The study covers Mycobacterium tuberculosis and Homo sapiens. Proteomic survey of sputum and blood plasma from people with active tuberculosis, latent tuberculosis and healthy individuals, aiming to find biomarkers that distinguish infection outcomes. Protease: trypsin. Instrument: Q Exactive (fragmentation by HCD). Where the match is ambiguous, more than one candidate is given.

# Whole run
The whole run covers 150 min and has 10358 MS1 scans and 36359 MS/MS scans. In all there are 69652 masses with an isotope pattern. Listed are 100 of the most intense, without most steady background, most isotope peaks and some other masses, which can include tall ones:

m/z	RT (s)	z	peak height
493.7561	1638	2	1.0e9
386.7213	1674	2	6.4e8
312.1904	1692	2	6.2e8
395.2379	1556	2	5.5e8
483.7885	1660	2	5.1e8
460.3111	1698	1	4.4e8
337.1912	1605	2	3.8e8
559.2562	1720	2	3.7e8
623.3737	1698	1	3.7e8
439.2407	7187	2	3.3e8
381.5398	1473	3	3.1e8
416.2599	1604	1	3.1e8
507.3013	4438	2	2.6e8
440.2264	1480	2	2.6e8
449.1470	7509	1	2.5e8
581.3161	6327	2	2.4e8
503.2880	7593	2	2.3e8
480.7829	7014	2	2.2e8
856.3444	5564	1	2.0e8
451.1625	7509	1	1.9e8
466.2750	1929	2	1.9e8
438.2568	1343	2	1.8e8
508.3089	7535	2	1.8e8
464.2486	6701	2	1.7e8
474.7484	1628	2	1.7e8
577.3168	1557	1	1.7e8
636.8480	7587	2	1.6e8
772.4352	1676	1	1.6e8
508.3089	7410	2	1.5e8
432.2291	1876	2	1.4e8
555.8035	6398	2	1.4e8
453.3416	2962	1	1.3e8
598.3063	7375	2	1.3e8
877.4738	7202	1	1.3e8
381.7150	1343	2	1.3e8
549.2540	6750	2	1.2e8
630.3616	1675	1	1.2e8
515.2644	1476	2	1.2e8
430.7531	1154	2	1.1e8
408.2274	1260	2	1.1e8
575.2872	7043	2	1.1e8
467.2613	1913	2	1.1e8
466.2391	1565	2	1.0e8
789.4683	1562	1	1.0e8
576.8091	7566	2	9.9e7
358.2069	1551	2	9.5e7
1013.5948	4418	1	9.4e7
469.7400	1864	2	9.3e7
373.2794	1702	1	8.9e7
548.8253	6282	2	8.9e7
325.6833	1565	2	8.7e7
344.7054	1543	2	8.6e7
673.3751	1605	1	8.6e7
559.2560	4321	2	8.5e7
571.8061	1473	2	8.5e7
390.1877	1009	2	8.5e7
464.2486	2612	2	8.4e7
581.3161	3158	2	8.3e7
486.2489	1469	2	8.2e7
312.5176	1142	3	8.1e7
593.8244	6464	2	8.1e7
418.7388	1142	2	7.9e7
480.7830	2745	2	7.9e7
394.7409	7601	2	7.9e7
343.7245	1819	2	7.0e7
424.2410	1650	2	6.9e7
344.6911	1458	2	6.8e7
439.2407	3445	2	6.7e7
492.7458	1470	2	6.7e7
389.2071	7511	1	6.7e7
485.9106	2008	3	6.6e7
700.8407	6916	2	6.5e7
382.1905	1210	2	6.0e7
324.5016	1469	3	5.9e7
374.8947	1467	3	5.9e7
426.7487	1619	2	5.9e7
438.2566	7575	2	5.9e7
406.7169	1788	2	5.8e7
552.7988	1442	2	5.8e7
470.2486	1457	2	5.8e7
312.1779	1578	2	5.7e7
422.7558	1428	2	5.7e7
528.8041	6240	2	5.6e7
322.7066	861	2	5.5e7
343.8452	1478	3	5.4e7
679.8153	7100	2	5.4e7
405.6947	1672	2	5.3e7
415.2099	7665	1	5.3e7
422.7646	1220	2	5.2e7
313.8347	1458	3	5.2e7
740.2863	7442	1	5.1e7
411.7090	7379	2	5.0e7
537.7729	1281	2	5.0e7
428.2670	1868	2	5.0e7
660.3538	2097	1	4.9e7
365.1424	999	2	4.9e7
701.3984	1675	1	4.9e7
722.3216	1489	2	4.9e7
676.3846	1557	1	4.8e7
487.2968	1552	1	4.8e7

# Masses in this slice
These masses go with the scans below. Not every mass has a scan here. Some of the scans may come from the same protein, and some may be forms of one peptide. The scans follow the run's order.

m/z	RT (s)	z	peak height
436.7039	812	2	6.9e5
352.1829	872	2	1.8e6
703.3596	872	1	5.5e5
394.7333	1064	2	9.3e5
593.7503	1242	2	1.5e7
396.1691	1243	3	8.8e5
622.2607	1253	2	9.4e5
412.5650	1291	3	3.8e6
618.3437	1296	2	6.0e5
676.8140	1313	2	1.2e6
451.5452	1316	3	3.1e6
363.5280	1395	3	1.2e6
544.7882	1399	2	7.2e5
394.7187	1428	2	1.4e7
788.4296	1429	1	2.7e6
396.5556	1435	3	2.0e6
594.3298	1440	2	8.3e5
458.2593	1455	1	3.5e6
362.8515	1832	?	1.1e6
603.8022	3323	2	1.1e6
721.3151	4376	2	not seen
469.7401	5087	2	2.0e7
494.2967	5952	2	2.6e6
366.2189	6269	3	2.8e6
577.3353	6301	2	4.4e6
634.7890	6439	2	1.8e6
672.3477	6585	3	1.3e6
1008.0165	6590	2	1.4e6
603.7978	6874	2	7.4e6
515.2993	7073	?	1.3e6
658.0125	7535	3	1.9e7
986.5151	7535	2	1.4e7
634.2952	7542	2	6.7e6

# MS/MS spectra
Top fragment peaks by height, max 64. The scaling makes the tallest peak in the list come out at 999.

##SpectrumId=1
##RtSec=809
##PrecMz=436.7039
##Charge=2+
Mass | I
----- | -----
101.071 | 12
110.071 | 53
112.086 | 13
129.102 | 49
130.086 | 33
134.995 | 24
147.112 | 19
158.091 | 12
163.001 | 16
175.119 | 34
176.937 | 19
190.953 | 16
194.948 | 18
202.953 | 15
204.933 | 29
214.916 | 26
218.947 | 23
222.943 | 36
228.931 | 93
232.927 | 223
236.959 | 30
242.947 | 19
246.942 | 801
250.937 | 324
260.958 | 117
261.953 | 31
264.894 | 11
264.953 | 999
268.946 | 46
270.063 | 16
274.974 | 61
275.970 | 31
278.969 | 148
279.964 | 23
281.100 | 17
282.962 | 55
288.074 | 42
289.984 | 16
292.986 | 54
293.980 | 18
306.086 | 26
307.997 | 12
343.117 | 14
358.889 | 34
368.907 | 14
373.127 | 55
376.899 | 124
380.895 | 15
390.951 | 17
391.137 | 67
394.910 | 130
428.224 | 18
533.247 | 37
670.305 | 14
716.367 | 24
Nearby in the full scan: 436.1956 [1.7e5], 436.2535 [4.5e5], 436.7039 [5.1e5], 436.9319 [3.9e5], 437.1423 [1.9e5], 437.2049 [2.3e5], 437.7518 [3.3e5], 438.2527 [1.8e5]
Explained peaks: 175.119 = y1 +R | 533.247 = y4 +TC[Carbamidomethyl]P | 670.305 = y5 +H | 158.091 = y1-NH3 | 110.071 = imm H | 112.086 = imm R-NH3
Best match: TTHTC[Carbamidomethyl]PR
Confidence: 45%
Runners-up: none
From: Immunoglobulin heavy constant gamma 3 (IGHG3, P01860), if the peptide is right

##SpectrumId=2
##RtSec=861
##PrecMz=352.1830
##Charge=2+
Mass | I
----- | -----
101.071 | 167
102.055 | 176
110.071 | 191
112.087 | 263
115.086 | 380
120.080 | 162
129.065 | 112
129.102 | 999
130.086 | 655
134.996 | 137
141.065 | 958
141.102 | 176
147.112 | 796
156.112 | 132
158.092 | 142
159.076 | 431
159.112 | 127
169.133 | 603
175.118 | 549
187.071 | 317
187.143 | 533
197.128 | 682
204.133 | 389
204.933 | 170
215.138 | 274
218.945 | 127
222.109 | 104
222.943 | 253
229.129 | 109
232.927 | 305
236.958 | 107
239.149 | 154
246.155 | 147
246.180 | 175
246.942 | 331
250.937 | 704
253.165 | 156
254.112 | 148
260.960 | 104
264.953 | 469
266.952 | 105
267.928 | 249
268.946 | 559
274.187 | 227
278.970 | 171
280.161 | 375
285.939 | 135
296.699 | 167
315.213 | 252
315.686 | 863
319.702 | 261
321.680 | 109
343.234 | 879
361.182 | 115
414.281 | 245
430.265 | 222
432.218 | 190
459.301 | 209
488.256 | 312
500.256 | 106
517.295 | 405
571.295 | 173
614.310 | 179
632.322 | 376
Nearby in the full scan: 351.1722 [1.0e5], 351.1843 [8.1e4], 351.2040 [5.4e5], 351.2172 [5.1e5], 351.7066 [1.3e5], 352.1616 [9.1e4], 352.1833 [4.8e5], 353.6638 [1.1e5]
Explained peaks: 147.112 = y1 +K | 246.180 = y2 +V | 343.234 = y3 +P | 430.265 = y4 +S | 517.295 = y5 +S | 632.322 = y6 +D | 187.071 = b2 +AD | 129.102 = y1-H2O | 130.086 = y1-NH3 | 614.310 = y6-H2O | 159.076 = a2
Best match: ADSSPVK
Confidence: 99%
Runners-up: none
From: Immunoglobulin lambda constant 2 (IGLC2, P0DOY2) (or a close relative)

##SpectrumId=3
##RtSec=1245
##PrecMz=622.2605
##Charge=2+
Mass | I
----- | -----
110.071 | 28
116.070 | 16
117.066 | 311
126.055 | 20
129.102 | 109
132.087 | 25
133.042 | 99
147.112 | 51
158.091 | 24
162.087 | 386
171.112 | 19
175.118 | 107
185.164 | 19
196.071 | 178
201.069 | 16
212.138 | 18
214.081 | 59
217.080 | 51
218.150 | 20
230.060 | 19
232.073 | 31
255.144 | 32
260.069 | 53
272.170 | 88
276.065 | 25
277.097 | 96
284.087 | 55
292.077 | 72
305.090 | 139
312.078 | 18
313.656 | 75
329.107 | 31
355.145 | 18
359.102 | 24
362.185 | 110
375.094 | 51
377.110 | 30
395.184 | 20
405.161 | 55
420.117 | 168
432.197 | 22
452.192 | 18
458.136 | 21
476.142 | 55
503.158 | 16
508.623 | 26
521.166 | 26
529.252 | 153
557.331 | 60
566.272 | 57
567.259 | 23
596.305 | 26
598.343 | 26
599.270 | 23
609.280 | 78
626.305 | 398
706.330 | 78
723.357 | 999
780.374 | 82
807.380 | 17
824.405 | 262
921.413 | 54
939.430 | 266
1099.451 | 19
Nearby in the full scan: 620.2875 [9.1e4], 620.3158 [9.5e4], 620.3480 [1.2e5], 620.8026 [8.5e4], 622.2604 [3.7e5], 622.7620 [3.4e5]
Explained peaks: 175.118 = y1 +R | 272.170 = y2 +P | 432.197 = y3 +C[Carbamidomethyl] | 529.252 = y4 +P | 626.305 = y5 +P | 313.656 = y5^2 | 723.357 = y6 +P | 362.185 = y6^2 | 824.405 = y7 +T | 939.430 = y8 +D | 1099.451 = y9 +C[Carbamidomethyl] | 305.090 = b2 +[Carbamidomethyl]-SC[Carbamidomethyl] | 420.117 = b3 +D | 521.166 = b4 +T | 158.091 = y1-NH3 | 255.144 = y2-NH3 | 609.280 = y5-NH3 | 706.330 = y6-NH3 | 807.380 = y7-NH3 | 921.413 = y8-H2O | 503.158 = b4-H2O | 117.066 = a1 | 277.097 = a2 | 217.080 = DT internal | 276.065 = C[Carbamidomethyl]D internal | 359.102 = C[Carbamidomethyl]DT-H2O internal | 377.110 = C[Carbamidomethyl]DT internal | 452.192 = PPPC[Carbamidomethyl] internal | 133.042 = imm C(cam)
Best match: [Carbamidomethyl]-SC[Carbamidomethyl]DTPPPC[Carbamidomethyl]PR
Confidence: 90%
Runners-up: none
From: Immunoglobulin heavy constant gamma 3 (IGHG3, P01860)

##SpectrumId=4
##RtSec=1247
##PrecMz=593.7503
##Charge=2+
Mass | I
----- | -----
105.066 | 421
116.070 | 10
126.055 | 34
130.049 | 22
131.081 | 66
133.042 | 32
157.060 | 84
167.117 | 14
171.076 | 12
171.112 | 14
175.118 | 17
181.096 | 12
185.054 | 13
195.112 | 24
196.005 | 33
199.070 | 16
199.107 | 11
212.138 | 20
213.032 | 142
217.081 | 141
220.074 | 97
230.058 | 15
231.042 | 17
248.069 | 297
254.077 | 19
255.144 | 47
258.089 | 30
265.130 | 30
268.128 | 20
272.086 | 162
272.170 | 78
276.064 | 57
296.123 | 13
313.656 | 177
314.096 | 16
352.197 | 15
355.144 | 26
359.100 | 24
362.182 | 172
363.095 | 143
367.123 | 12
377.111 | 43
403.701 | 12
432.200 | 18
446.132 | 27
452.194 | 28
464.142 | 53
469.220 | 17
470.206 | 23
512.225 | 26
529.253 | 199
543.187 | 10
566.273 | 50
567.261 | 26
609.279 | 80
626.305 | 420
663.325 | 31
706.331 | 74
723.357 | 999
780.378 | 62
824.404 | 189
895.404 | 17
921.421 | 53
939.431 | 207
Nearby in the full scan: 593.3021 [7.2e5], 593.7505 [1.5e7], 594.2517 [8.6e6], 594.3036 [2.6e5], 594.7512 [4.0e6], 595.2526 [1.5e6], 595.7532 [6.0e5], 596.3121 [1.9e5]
Compared with scan 3, the neutral mass is about 57.02 Da lighter. Shared peaks include scan 3's y3, y4, y5, y5^2, y6, y6^2, y7 and y8. Shifted by that mass: that scan's b2 to 248.069, b3 to 363.095, b4 to 464.142.
Explained peaks: 175.118 = y1 +R | 272.170 = y2 +P | 432.200 = y3 +C[Carbamidomethyl] | 529.253 = y4 +P | 626.305 = y5 +P | 313.656 = y5^2 | 723.357 = y6 +P | 362.182 = y6^2 | 824.404 = y7 +T | 939.431 = y8 +D | 248.069 = b2 +SC[Carbamidomethyl] | 363.095 = b3 +D | 464.142 = b4 +T | 255.144 = y2-NH3 | 512.225 = y4-NH3 | 609.279 = y5-NH3 | 706.331 = y6-NH3 | 403.701 = y7-H2O^2 | 921.421 = y8-H2O | 230.058 = b2-H2O | 446.132 = b4-H2O | 543.187 = b5-H2O | 220.074 = a2 | 167.117 = PP-CO internal | 171.112 = TP-CO internal | 181.096 = TP-H2O internal | 195.112 = PP internal | 199.070 = DT-H2O internal | 199.107 = TP internal | 217.081 = DT internal | 258.089 = PC[Carbamidomethyl] internal | 276.064 = C[Carbamidomethyl]D internal | 355.144 = PPC[Carbamidomethyl] internal | 359.100 = C[Carbamidomethyl]DT-H2O internal | 377.111 = C[Carbamidomethyl]DT internal | 452.194 = PPPC[Carbamidomethyl] internal | 133.042 = imm C(cam)
Best match: SC[Carbamidomethyl]DTPPPC[Carbamidomethyl]PR
Confidence: 99%
Runners-up: none
From: Immunoglobulin heavy constant gamma 3 (IGHG3, P01860)

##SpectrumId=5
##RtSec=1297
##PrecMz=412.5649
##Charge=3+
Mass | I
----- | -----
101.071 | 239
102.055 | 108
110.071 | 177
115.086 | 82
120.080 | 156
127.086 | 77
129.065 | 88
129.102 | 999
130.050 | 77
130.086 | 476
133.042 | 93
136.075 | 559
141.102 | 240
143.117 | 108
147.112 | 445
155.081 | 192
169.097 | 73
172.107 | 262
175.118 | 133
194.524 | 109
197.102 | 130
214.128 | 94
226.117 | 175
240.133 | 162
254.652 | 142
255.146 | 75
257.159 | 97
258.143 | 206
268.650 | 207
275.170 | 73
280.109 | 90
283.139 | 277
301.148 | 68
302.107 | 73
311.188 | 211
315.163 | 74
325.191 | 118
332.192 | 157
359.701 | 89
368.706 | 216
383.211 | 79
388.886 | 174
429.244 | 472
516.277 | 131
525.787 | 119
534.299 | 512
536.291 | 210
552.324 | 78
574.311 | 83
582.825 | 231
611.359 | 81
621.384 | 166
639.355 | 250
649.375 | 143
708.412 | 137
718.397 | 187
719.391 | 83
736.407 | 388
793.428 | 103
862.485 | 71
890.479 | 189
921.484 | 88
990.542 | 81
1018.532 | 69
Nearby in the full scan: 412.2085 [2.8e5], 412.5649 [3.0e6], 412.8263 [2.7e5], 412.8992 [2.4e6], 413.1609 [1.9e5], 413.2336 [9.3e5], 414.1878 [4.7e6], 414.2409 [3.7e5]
Explained peaks: 147.112 = y1 +K | 275.170 = y2 +Q | 332.192 = y3 +G | 429.244 = y4 +P | 516.277 = y5 +S | 534.299 = y10^2 | 582.825 = y11^2 +P | 388.886 = y11^3 | 169.097 = b2 +AP | 226.117 = b3 +G | 129.102 = y1-H2O | 130.086 = y1-NH3 | 257.159 = y2-H2O | 258.143 = y2-NH3 | 315.163 = y3-NH3 | 525.787 = y10-NH3^2 | 574.311 = y11-NH3^2 | 536.291 = b11-H2O^2 | 141.102 = a2 | 283.139 = PGQ internal | 649.375 = PGRPQL internal | 101.071 = imm Q
Best match: APGRPQLSPGQK
Confidence: 99%
Runners-up: none
From: Neutrophil cytosol factor 2 (NCF2, P19878)

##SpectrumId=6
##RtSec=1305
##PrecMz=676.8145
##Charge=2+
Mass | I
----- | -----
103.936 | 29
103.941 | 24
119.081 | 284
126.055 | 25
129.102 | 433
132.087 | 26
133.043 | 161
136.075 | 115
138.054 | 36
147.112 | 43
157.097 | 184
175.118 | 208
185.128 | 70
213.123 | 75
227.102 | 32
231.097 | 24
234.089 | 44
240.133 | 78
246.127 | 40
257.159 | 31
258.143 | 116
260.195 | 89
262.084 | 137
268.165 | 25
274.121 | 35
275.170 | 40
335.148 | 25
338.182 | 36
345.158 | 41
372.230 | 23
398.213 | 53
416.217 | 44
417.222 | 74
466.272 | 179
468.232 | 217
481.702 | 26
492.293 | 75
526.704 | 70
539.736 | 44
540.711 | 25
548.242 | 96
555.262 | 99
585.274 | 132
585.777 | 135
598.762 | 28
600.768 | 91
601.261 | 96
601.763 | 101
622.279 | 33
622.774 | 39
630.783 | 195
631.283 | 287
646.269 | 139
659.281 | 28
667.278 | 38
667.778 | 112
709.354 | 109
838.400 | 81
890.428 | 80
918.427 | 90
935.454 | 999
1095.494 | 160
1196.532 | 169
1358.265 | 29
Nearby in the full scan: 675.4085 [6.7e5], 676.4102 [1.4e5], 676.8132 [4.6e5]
Explained peaks: 175.118 = y1 +R | 338.182 = y2 +Y | 466.272 = y3 +K | 709.354 = y5 +QD | 838.400 = y6 +E | 935.454 = y7 +P | 468.232 = y7^2 | 1095.494 = y8 +C[Carbamidomethyl] | 548.242 = y8^2 | 1196.532 = y9 +T | 598.762 = y9^2 | 157.097 = b2 +GV | 258.143 = b3 +T | 918.427 = y7-NH3 | 539.736 = y8-NH3^2 | 240.133 = b3-H2O | 129.102 = a2 | 227.102 = PE internal | 234.089 = TC[Carbamidomethyl]-CO internal | 262.084 = TC[Carbamidomethyl] internal | 133.043 = imm C(cam) | 136.075 = imm Y
Best match: GVTC[Carbamidomethyl]PEQDKYR
Confidence: 99%
Runners-up: none
From: Myeloperoxidase (MPO, P05164)

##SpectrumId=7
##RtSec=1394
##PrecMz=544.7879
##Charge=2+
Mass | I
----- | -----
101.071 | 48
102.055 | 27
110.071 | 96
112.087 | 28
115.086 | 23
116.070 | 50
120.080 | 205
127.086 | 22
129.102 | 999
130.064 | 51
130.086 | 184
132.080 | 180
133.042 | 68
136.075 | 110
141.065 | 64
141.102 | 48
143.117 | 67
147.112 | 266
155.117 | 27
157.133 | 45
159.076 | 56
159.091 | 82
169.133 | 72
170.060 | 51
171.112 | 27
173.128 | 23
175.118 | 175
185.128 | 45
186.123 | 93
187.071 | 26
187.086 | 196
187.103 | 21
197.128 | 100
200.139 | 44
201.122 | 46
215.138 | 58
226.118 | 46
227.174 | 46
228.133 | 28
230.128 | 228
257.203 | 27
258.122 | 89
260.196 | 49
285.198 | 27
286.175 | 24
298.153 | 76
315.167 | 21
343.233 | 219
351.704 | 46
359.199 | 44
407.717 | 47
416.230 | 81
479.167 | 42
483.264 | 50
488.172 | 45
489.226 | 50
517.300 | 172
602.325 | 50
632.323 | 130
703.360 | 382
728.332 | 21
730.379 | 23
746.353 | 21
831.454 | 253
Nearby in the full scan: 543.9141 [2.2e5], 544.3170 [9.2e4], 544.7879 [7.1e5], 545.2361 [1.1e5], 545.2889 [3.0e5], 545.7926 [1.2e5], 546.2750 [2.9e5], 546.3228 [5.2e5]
Relative to scan 2, the neutral mass is about 385.21 Da heavier. The peaks in common include scan 2's y1, y3, y5 and y6.
Explained peaks: 147.112 = y1 +K | 343.233 = y3 +PV | 517.300 = y5 +SS | 632.323 = y6 +D | 703.360 = y7 +A | 831.454 = y8 +K | 416.230 = y8^2 | 258.122 = b2 +AW | 129.102 = y1-H2O | 130.086 = y1-NH3 | 407.717 = y8-NH3^2 | 728.332 = b7-H2O | 230.128 = a2 | 315.167 = KAD internal | 159.091 = imm W
Best match: AWKADSSPVK
Confidence: 99%
Runners-up: none
From: Immunoglobulin lambda constant 2 (IGLC2, P0DOY2) (or a close relative)

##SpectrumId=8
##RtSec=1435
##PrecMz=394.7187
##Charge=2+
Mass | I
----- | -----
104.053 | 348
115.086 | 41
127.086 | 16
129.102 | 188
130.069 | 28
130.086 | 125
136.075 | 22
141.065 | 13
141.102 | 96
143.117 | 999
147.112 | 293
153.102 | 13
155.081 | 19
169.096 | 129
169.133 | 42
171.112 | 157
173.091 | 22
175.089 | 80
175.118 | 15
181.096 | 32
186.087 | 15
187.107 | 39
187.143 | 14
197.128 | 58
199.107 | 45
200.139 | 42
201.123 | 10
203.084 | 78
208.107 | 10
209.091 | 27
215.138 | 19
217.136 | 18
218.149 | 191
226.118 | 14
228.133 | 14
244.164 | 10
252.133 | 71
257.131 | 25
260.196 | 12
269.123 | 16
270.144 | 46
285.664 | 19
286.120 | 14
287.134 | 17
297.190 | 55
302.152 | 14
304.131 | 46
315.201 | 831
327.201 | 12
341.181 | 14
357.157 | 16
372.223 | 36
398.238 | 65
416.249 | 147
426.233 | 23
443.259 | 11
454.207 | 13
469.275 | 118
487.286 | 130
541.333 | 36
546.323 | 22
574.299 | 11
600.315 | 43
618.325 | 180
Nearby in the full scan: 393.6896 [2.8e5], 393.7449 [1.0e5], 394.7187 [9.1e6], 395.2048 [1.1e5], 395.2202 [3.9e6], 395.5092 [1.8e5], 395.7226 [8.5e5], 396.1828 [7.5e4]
Explained peaks: 147.112 = y1 +K | 218.149 = y2 +A | 315.201 = y3 +P | 416.249 = y4 +T | 487.286 = y5 +A | 618.325 = y6 +M | 171.112 = b2 +GL | 302.152 = b3 +M | 129.102 = y1-H2O | 130.086 = y1-NH3 | 200.139 = y2-H2O | 201.123 = y2-NH3 | 297.190 = y3-H2O | 398.238 = y4-H2O | 469.275 = y5-H2O | 600.315 = y6-H2O | 153.102 = b2-H2O | 143.117 = a2 | 141.102 = PA-CO internal | 155.081 = AT-H2O internal | 169.096 = PA internal | 173.091 = AT internal | 175.089 = MA-CO internal | 181.096 = TP-H2O internal | 199.107 = TP internal | 203.084 = MA internal | 252.133 = ATP-H2O internal | 270.144 = ATP internal | 286.120 = MAT-H2O internal | 304.131 = MAT internal | 341.181 = ATPA internal | 104.053 = imm M
Best match: GLMATPAK
Confidence: 99%
Runners-up: none
From: Myeloperoxidase (MPO, P05164) (or a close relative)

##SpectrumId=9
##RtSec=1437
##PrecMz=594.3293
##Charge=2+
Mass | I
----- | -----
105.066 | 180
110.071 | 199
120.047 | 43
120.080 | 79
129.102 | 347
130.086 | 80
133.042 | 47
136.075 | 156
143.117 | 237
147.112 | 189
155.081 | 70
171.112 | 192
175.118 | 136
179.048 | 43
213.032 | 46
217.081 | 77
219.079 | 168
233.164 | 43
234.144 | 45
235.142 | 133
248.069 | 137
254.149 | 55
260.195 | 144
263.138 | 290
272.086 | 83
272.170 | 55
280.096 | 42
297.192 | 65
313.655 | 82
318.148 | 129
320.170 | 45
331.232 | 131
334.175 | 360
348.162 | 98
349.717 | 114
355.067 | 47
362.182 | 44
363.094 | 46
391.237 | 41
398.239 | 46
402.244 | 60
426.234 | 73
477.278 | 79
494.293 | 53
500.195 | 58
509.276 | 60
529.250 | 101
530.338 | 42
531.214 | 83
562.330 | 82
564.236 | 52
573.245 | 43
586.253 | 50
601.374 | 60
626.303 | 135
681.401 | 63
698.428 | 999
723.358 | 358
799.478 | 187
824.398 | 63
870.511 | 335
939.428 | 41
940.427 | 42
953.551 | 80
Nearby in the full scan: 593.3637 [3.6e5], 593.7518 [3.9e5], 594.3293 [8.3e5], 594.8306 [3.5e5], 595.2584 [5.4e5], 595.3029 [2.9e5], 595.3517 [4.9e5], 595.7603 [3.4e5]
Explained peaks: 175.118 = y1 +R | 402.244 = y3 +LN | 530.338 = y4 +K | 601.374 = y5 +A | 698.428 = y6 +P | 349.717 = y6^2 | 799.478 = y7 +T | 870.511 = y8 +A | 509.276 = y9^2 +M[Oxidation] | 171.112 = b2 +GL | 318.148 = b3 +M[Oxidation] | 681.401 = y6-NH3 | 391.237 = y7-H2O^2 | 953.551 = y9-CH4SO | 477.278 = y9-CH4SO^2 | 254.149 = b3-CH4SO | 426.234 = b5-CH4SO | 143.117 = a2 | 562.330 = prec-CH4SO^2 | 297.192 = PAK internal | 398.239 = TPAK internal
Best match: GLM[Oxidation]ATPAKLNR
Confidence: 99%
Runners-up: none
From: Myeloperoxidase (MPO, P05164) (or a close relative)
Likely interfering peptide: SC[Carbamidomethyl]DTPPPC[Carbamidomethyl]PR/2 at m/z 593.75, with 248.069 = b2 | 272.170 = y2 | 363.094 = b3 | 529.250 = y4 | 626.303 = y5 | 723.358 = y6 | 824.398 = y7 | 939.428 = y8

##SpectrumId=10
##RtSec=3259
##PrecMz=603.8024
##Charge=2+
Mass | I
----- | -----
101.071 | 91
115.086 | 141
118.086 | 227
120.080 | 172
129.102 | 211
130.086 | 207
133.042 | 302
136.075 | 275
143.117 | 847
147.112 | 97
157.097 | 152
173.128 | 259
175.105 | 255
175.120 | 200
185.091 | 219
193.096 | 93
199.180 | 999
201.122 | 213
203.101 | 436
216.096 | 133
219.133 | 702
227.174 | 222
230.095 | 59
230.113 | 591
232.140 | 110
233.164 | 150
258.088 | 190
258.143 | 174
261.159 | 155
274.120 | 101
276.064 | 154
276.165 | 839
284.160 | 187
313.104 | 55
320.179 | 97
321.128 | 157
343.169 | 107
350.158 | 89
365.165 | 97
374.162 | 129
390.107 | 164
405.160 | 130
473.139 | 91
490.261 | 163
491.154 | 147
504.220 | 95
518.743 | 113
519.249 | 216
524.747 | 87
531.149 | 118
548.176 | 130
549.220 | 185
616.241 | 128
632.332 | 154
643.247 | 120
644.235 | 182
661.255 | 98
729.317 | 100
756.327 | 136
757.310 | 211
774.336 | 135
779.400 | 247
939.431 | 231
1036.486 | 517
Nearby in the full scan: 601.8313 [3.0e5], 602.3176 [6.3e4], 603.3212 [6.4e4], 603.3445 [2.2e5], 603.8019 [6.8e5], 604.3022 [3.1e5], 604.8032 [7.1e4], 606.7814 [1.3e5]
Explained peaks: 118.086 = y1 +V | 219.133 = y2 +T | 320.179 = y3 +T | 227.174 = b2 +II | 774.336 = b7 | 201.122 = y2-H2O | 756.327 = b7-H2O | 757.310 = b7-NH3 | 199.180 = a2 | 390.107 = C[Carbamidomethyl]DN internal | 491.154 = C[Carbamidomethyl]DNT internal | 133.042 = imm C(cam)
Best match: IIC[Carbamidomethyl]DNTGITTV
Confidence: 99%
Runners-up: none
From: Myeloperoxidase (MPO, P05164) (or a close relative)

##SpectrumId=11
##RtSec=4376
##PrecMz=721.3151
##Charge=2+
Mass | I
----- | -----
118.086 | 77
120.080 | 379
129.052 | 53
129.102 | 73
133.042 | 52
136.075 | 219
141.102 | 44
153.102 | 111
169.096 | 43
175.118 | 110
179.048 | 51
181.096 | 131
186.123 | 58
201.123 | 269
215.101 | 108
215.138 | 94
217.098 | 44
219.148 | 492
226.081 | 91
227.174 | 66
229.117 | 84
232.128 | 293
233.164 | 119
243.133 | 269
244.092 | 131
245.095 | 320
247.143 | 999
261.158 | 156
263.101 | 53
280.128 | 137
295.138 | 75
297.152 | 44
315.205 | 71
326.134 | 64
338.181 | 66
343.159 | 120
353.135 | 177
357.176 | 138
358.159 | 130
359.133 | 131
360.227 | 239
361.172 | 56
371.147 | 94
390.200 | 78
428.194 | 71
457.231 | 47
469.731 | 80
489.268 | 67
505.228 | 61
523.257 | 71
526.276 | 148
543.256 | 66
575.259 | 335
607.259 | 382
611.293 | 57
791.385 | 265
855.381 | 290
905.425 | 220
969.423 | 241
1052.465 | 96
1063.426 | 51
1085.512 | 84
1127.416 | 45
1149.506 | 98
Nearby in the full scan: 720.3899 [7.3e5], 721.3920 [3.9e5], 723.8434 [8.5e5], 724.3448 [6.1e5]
Explained peaks: 175.118 = y1 +R | 338.181 = y2 +Y | 611.293 = y4 +C[Carbamidomethyl]I | 855.381 = y6 +PM[Oxidation] | 428.194 = y6^2 | 969.423 = y7 +N | 607.259 = y9^2 +PM[Oxidation] | 229.117 = b2 +DI | 791.385 = y6-CH4SO | 905.425 = y7-CH4SO | 1052.465 = y8-CH4SO | 1149.506 = y9-CH4SO | 575.259 = y9-CH4SO^2 | 201.123 = a2 | 133.042 = imm C(cam) | 136.075 = imm Y
Best match: DIPM[Oxidation]NPM[Oxidation]C[Carbamidomethyl]IYR
Confidence: 70%
Runners-up: none
From: Antithrombin-III (SERPINC1, P01008), if the peptide is right

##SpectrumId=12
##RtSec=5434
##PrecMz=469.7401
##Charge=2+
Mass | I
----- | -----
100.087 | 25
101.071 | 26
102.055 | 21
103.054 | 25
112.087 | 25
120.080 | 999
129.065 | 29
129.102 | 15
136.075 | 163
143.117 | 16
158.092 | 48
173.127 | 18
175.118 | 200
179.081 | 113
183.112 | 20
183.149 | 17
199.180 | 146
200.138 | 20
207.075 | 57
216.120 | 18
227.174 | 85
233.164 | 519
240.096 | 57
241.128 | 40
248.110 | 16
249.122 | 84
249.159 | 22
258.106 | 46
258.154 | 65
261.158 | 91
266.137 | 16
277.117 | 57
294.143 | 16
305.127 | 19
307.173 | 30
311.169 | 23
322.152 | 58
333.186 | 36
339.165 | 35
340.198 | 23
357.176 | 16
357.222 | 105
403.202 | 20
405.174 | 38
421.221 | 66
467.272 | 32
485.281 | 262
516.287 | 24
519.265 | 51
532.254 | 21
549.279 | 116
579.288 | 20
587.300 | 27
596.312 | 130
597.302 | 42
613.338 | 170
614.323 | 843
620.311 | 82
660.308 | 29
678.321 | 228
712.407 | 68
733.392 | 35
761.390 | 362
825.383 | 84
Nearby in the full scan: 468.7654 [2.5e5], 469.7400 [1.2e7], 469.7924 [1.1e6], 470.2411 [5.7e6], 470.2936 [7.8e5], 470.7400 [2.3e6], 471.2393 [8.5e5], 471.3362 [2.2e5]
Explained peaks: 175.118 = y1 +R | 322.152 = y2 +M[Oxidation] | 421.221 = y3 +V | 549.279 = y4 +Q | 678.321 = y5 +E | 825.383 = y6 +F | 261.158 = b2 +LF | 158.092 = y1-NH3 | 258.154 = y2-CH4SO | 305.127 = y2-NH3 | 357.222 = y3-CH4SO | 485.281 = y4-CH4SO | 532.254 = y4-NH3 | 614.323 = y5-CH4SO | 660.308 = y5-H2O | 761.390 = y6-CH4SO | 233.164 = a2 | 339.165 = EQV-H2O internal | 357.176 = EQV internal | 405.174 = FEQ internal | 101.071 = imm Q | 102.055 = imm E | 112.087 = imm R-NH3 | 120.080 = imm F
Best match: LFEQVM[Oxidation]R
Confidence: 99%
Runners-up: none
From: Myeloperoxidase (MPO, P05164)

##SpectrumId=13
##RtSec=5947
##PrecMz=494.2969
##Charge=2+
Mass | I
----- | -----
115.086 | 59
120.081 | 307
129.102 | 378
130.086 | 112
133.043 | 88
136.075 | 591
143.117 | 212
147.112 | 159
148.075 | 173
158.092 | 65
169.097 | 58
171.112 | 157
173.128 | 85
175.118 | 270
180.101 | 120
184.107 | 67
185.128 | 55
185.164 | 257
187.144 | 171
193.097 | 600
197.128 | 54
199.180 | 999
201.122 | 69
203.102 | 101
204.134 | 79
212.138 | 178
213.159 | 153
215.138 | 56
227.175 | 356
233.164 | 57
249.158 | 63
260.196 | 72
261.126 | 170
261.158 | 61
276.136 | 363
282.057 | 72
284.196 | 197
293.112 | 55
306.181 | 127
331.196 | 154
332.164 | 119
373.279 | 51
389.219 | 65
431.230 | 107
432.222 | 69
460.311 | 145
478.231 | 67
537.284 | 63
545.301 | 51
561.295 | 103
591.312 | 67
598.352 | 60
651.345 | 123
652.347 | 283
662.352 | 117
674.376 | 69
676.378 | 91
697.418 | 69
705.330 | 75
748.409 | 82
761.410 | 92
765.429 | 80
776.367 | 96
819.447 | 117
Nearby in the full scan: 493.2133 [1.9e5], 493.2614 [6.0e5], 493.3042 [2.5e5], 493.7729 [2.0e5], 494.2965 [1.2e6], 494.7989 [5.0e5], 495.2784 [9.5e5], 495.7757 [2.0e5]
Explained peaks: 203.102 = y2 +PS | 331.196 = y3 +K | 478.231 = y4 +M[Oxidation] | 591.312 = y5 +L | 662.352 = y6 +A | 227.175 = b2 +LI | 598.352 = y6-CH4SO | 697.418 = y7-CH4SO | 199.180 = a2 | 284.196 = IVA internal | 332.164 = ALM[Oxidation] internal | 389.219 = LM[Oxidation]K internal | 431.230 = VALM[Oxidation] internal
Best match: LIVALM[Oxidation]KPS
Confidence: 90%
Runners-up: none
From: Annexin A5 (ANXA5, P08758)

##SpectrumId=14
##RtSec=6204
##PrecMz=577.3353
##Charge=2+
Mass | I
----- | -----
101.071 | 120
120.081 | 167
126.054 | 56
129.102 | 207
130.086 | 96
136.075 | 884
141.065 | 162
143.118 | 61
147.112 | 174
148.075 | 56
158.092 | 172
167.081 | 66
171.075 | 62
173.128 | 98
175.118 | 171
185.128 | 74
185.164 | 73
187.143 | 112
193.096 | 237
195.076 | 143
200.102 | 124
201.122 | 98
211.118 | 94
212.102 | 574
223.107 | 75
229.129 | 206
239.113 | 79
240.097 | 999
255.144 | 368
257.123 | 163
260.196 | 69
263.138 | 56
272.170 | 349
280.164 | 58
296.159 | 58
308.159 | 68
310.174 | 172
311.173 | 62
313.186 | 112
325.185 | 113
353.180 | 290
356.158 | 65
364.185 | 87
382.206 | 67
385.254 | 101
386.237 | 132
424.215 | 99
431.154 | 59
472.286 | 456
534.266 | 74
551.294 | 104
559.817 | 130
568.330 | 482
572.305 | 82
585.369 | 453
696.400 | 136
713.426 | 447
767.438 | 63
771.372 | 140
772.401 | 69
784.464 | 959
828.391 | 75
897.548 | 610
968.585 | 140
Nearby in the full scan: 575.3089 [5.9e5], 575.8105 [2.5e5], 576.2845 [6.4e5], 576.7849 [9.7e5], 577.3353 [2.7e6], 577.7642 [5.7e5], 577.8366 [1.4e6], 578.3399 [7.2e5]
Explained peaks: 175.118 = y1 +R | 272.170 = y2 +P | 385.254 = y3 +L | 472.286 = y4 +S | 585.369 = y5 +I | 713.426 = y6 +Q | 784.464 = y7 +A | 897.548 = y8 +L | 968.585 = y9 +A | 257.123 = b2 +[Carbamidomethyl]-QA | 255.144 = y2-NH3 | 696.400 = y6-NH3 | 767.438 = y7-NH3 | 239.113 = b2-H2O | 240.097 = b2-NH3 | 353.180 = b3-NH3 | 424.215 = b4-NH3 | 551.294 = b5-H2O | 158.092 = a1 | 229.129 = a2 | 568.330 = prec-H2O^2 | 173.128 = IS-CO internal | 185.128 = AL internal | 200.102 = AQ internal | 201.122 = IS internal | 313.186 = LAQ internal | 101.071 = imm Q
Best match: [Carbamidomethyl]-QALAQISLPR
Confidence: 55%
Runners-up: none
From: Myeloperoxidase (MPO, P05164), if the peptide is right

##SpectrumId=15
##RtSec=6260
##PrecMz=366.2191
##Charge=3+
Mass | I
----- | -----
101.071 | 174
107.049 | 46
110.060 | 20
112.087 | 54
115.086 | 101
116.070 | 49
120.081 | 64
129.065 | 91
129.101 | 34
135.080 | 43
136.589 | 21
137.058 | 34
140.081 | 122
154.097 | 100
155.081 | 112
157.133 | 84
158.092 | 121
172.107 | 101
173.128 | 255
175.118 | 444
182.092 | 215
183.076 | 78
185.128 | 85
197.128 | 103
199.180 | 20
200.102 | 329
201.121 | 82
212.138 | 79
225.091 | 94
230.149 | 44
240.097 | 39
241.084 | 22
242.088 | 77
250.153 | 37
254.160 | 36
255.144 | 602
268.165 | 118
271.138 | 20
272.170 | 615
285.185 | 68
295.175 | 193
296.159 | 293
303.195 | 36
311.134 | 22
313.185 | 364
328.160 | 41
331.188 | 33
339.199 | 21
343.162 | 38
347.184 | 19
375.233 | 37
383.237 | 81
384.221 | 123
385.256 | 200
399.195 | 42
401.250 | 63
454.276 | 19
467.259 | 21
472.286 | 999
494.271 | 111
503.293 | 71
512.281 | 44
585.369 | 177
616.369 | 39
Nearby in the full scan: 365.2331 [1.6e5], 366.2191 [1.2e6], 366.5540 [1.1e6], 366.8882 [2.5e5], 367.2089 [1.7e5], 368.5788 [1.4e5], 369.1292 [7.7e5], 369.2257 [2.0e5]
Explained peaks: 175.118 = y1 +R | 272.170 = y2 +P | 136.589 = y2^2 | 385.256 = y3 +L | 472.286 = y4 +S | 585.369 = y5 +I | 200.102 = b2 +QA | 313.185 = b3 +L | 384.221 = b4 +A | 512.281 = b5 +Q | 158.092 = y1-NH3 | 254.160 = y2-H2O | 255.144 = y2-NH3 | 454.276 = y4-H2O | 182.092 = b2-H2O | 183.076 = b2-NH3 | 295.175 = b3-H2O | 296.159 = b3-NH3 | 494.271 = b5-H2O | 101.071 = a1 | 172.107 = a2 | 157.133 = AL-CO internal | 173.128 = IS-CO internal | 185.128 = AL internal | 201.121 = IS internal | 112.087 = imm R-NH3
Best match: QALAQISLPR
Confidence: 99%
Runners-up: none
From: Myeloperoxidase (MPO, P05164)

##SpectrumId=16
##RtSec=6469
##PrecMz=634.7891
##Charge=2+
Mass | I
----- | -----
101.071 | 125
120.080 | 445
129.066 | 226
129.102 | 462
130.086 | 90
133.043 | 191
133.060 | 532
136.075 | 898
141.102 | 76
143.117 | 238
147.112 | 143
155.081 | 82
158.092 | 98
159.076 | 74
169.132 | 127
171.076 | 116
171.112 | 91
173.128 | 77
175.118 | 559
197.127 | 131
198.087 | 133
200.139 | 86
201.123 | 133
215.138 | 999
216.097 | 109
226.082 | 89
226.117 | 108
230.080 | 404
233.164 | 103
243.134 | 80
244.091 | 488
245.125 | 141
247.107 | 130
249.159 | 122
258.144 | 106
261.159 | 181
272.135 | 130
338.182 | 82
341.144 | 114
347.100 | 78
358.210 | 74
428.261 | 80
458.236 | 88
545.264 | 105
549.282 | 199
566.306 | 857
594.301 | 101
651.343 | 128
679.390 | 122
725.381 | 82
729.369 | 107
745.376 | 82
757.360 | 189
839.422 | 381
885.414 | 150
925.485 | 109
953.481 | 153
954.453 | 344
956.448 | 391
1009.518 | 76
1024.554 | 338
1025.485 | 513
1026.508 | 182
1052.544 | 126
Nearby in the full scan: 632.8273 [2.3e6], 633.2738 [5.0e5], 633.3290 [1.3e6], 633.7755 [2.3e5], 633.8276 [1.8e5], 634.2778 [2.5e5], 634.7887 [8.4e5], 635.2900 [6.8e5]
Explained peaks: 175.118 = y1 +R | 566.306 = y4 +PFF | 679.390 = y5 +I | 839.422 = y6 +C[Carbamidomethyl] | 954.453 = y7 +D | 1025.485 = y8 +A | 244.091 = b2 +N[Deamidated]Q | 158.092 = y1-NH3 | 549.282 = y4-NH3 | 226.082 = b2-H2O | 216.097 = a2 | 347.100 = ADC[Carbamidomethyl] internal | 358.210 = IPF internal | 101.071 = imm Q | 120.080 = imm F | 133.043 = imm C(cam)
Best match: N[Deamidated]QADC[Carbamidomethyl]IPFFR
Confidence: 60%
Runners-up: NQ[Deamidated]ADC[Carbamidomethyl]IPFFR (35%)
From: Myeloperoxidase (MPO, P05164)

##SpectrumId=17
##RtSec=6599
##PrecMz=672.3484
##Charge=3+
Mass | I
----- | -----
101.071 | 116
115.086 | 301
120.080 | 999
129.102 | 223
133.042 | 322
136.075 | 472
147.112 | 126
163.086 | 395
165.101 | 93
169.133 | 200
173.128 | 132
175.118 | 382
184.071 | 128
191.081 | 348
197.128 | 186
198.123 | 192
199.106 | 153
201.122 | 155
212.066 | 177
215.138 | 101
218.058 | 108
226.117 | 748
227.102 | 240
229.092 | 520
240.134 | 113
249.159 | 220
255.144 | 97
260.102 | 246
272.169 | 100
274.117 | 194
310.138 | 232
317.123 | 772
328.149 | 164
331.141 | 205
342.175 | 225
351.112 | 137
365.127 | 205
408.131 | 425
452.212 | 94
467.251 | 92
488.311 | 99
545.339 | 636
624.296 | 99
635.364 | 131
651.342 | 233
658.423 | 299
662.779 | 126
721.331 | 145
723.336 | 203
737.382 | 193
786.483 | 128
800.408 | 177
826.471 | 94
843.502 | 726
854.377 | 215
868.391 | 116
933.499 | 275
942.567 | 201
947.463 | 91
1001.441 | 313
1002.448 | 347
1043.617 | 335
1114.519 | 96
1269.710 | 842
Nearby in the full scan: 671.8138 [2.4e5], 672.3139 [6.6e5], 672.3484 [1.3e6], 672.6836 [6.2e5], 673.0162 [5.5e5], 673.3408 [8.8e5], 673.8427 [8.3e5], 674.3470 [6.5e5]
Explained peaks: 175.118 = y1 +R | 545.339 = y5 | 658.423 = y6 +L | 786.483 = y7 +Q | 843.502 = y8 +G | 942.567 = y9 +V | 1043.617 = y10 +T | 1269.710 = y12 +PE | 635.364 = y12^2 | 191.081 = b1 +[Carbamyl]-F | 351.112 = b2 +C[Carbamidomethyl] | 408.131 = b3 +G | 826.471 = y8-NH3 | 163.086 = a1 | 310.138 = PET-H2O internal | 328.149 = PET internal | 331.141 = C[Carbamidomethyl]GL internal | 452.212 = PQPE internal | 101.071 = imm Q | 120.080 = imm F | 133.042 = imm C(cam)
Best match: [Carbamyl]-FC[Carbamidomethyl]GLPQPETVGQLGTVLR
Confidence: 90%
Runners-up: none
From: Myeloperoxidase (MPO, P05164)

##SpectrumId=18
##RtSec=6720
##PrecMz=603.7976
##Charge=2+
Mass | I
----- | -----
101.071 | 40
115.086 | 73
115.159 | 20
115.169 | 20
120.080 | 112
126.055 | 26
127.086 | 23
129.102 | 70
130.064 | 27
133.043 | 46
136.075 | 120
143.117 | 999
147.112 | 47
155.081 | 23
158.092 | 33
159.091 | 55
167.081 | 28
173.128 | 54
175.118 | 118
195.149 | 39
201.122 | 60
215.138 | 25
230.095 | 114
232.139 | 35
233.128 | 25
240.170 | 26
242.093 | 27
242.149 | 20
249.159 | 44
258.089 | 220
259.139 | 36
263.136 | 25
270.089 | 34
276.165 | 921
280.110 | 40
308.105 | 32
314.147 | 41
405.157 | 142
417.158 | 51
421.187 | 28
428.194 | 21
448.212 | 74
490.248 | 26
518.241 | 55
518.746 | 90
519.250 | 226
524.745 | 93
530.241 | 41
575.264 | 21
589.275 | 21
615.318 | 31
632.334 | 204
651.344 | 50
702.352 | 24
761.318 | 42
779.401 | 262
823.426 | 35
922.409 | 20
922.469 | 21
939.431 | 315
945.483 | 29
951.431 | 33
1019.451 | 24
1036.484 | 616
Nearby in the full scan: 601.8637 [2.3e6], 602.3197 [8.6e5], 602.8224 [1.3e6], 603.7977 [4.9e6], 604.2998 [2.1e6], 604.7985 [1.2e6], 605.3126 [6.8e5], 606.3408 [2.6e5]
Explained peaks: 175.118 = y1 +R | 276.165 = y2 +T | 448.212 = y4 +GD | 519.250 = y5 +A | 632.334 = y6 +L | 779.401 = y7 +F | 939.431 = y8 +C[Carbamidomethyl] | 1036.484 = y9 +P | 518.746 = y9^2 | 428.194 = b3 +[Carbamidomethyl]-IPC[Carbamidomethyl] | 575.264 = b4 +F | 158.092 = y1-NH3 | 259.139 = y2-NH3 | 922.409 = y8-NH3 | 1019.451 = y9-NH3 | 143.117 = a1 | 240.170 = a2 | 230.095 = PC[Carbamidomethyl]-CO internal | 242.149 = LAG internal | 258.089 = PC[Carbamidomethyl] internal | 280.110 = C[Carbamidomethyl]F-CO internal | 308.105 = C[Carbamidomethyl]F internal | 405.157 = PC[Carbamidomethyl]F internal | 421.187 = C[Carbamidomethyl]FL internal | 518.241 = PC[Carbamidomethyl]FL internal | 589.275 = PC[Carbamidomethyl]FLA internal | 120.080 = imm F | 133.043 = imm C(cam)
Best match: [Carbamidomethyl]-IPC[Carbamidomethyl]FLAGDTR
Confidence: 90%
Runners-up: none
From: Myeloperoxidase (MPO, P05164) (or a close relative)

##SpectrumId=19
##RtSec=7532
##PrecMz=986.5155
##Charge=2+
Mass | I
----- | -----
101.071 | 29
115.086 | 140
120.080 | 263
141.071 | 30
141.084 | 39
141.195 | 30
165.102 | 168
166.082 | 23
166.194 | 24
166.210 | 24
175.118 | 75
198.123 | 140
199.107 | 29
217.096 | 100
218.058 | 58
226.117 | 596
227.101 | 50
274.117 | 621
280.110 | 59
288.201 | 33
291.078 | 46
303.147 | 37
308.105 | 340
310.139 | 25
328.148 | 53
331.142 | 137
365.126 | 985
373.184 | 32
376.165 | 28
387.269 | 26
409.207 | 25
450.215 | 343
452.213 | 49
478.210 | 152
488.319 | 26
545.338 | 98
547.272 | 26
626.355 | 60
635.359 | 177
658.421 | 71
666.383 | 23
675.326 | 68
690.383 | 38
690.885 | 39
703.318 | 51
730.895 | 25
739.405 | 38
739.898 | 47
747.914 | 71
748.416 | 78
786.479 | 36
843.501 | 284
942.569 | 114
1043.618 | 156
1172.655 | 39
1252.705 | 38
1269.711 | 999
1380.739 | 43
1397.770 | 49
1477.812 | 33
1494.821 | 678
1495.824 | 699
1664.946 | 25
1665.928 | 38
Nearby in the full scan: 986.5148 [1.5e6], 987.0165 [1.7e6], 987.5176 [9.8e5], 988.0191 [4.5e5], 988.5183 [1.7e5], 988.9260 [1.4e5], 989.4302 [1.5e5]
Relative to scan 17, the neutral mass is about 43.01 Da lighter. The peaks in common include that scan's y5, y6, y7, y8, y9, y10, y12 and y12^2. Moved by the same mass: that scan's b2 to 308.105, b3 to 365.126.
Explained peaks: 175.118 = y1 +R | 288.201 = y2 +L | 387.269 = y3 +V | 488.319 = y4 +T | 545.338 = y5 +G | 658.421 = y6 +L | 786.479 = y7 +Q | 843.501 = y8 +G | 942.569 = y9 +V | 1043.618 = y10 +T | 1172.655 = y11 +E | 1269.711 = y12 +P | 635.359 = y12^2 | 1397.770 = y13 +Q | 1494.821 = y14 +P | 747.914 = y14^2 | 308.105 = b2 +FC[Carbamidomethyl] | 365.126 = b3 +G | 478.210 = b4 +L | 703.318 = b6 +PQ | 626.355 = y12-H2O^2 | 1380.739 = y13-NH3 | 690.383 = y13-H2O^2 | 739.405 = y14-NH3^2 | 280.110 = a2 | 450.215 = a4 | 675.326 = a6 | 198.123 = PQ-CO internal | 199.107 = PE-CO internal | 218.058 = C[Carbamidomethyl]G internal | 226.117 = PQ internal | 227.101 = PE internal | 310.139 = PET-H2O internal | 328.148 = PET internal | 331.142 = C[Carbamidomethyl]GL internal | 452.213 = PQPE internal | 101.071 = imm Q | 120.080 = imm F | 690.885 = y13-H2O^2 13C | 748.416 = y14^2 13C | 1495.824 = y14 13C
Best match: FC[Carbamidomethyl]GLPQPETVGQLGTVLR
Confidence: 99%
Runners-up: none
From: Myeloperoxidase (MPO, P05164)

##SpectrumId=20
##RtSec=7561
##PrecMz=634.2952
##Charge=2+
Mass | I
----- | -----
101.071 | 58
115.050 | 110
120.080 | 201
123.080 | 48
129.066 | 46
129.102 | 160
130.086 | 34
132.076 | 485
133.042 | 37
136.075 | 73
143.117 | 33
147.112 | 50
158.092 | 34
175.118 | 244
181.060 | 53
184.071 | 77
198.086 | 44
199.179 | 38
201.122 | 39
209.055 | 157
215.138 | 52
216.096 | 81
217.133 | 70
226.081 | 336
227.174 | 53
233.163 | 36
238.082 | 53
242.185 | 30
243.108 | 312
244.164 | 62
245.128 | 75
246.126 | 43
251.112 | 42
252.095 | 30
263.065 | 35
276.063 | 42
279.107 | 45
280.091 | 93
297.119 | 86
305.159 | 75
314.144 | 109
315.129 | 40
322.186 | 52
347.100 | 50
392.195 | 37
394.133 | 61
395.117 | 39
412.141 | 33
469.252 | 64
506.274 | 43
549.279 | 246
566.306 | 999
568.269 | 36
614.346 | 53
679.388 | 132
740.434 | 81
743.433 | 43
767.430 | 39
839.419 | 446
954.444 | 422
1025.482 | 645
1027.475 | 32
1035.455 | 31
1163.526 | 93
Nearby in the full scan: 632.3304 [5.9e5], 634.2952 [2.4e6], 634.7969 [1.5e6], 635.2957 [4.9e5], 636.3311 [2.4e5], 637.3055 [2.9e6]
Explained peaks: 175.118 = y1 +R | 322.186 = y2 +F | 469.252 = y3 +F | 566.306 = y4 +P | 679.388 = y5 +I | 839.419 = y6 +C[Carbamidomethyl] | 954.444 = y7 +D | 1025.482 = y8 +A | 243.108 = b2 +NQ | 314.144 = b3 +A | 158.092 = y1-NH3 | 305.159 = y2-NH3 | 549.279 = y4-NH3 | 568.269 = y9-H2O^2 | 226.081 = b2-NH3 | 297.119 = b3-NH3 | 412.141 = b4-NH3 | 217.133 = PF-CO internal | 245.128 = PF internal | 276.063 = DC[Carbamidomethyl] internal | 315.129 = QAD internal | 347.100 = ADC[Carbamidomethyl] internal | 392.195 = PFF internal | 101.071 = imm Q | 120.080 = imm F | 133.042 = imm C(cam)
Best match: NQADC[Carbamidomethyl]IPFFR
Confidence: 99%
Runners-up: none
From: Myeloperoxidase (MPO, P05164)

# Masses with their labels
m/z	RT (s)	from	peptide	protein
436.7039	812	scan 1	TTHTC[Carbamidomethyl]PR (only a guess)	IGHG3, if the peptide is right
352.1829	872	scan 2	ADSSPVK	IGLC2 (or a close relative)
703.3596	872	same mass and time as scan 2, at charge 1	ADSSPVK	IGLC2 (or a close relative)
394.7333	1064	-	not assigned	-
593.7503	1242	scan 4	SC[Carbamidomethyl]DTPPPC[Carbamidomethyl]PR	IGHG3
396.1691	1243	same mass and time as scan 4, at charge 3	SC[Carbamidomethyl]DTPPPC[Carbamidomethyl]PR	IGHG3
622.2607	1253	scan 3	[Carbamidomethyl]-SC[Carbamidomethyl]DTPPPC[Carbamidomethyl]PR	IGHG3
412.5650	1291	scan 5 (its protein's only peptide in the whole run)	APGRPQLSPGQK	NCF2 (rests on one peptide)
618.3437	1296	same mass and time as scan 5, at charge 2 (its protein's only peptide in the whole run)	APGRPQLSPGQK	NCF2 (rests on one peptide)
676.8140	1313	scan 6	GVTC[Carbamidomethyl]PEQDKYR	MPO
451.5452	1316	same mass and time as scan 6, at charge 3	GVTC[Carbamidomethyl]PEQDKYR	MPO
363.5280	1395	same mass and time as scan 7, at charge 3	AWKADSSPVK	IGLC2 (or a close relative)
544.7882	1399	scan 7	AWKADSSPVK	IGLC2 (or a close relative)
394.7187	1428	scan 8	GLMATPAK	MPO (or a close relative)
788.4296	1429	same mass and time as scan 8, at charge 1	GLMATPAK	MPO (or a close relative)
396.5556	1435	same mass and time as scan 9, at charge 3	GLM[Oxidation]ATPAKLNR	MPO (or a close relative)
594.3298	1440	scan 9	GLM[Oxidation]ATPAKLNR	MPO (or a close relative)
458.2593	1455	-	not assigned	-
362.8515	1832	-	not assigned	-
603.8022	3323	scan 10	IIC[Carbamidomethyl]DNTGITTV	MPO (or a close relative)
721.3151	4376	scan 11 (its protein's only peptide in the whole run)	DIPM[Oxidation]NPM[Oxidation]C[Carbamidomethyl]IYR (uncertain)	SERPINC1, if the peptide is right (rests on one peptide)
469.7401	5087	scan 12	LFEQVM[Oxidation]R	MPO
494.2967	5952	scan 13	LIVALM[Oxidation]KPS	ANXA5
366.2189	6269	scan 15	QALAQISLPR	MPO
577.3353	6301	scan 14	[Carbamidomethyl]-QALAQISLPR (uncertain)	MPO, if the peptide is right
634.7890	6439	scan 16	N[Deamidated]QADC[Carbamidomethyl]IPFFR (site uncertain)	MPO
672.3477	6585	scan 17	[Carbamyl]-FC[Carbamidomethyl]GLPQPETVGQLGTVLR	MPO
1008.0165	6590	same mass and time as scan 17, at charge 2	[Carbamyl]-FC[Carbamidomethyl]GLPQPETVGQLGTVLR	MPO
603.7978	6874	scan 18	[Carbamidomethyl]-IPC[Carbamidomethyl]FLAGDTR	MPO (or a close relative)
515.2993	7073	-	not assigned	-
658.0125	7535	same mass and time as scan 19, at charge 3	FC[Carbamidomethyl]GLPQPETVGQLGTVLR	MPO
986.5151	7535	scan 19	FC[Carbamidomethyl]GLPQPETVGQLGTVLR	MPO
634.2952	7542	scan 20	NQADC[Carbamidomethyl]IPFFR	MPO

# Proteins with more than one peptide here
- Scans 2 and 7: 2 peptides of Immunoglobulin lambda constant 2 (IGLC2, P0DOY2). These scans cover residues 41-50 of its 106 residues. Each could also come from a close relative.
- Scans 6, 8, 9, 10, 12, 15, 16, 17, 18, 19 and 20: 9 peptides of Myeloperoxidase (MPO, P05164). These scans cover residues 164-174, 305-314, 396-405, 549-559, 572-578, 605-622 and 692-712 of its 745 residues. 4 of the peptides could also come from a close relative. Scan 14 may belong here too.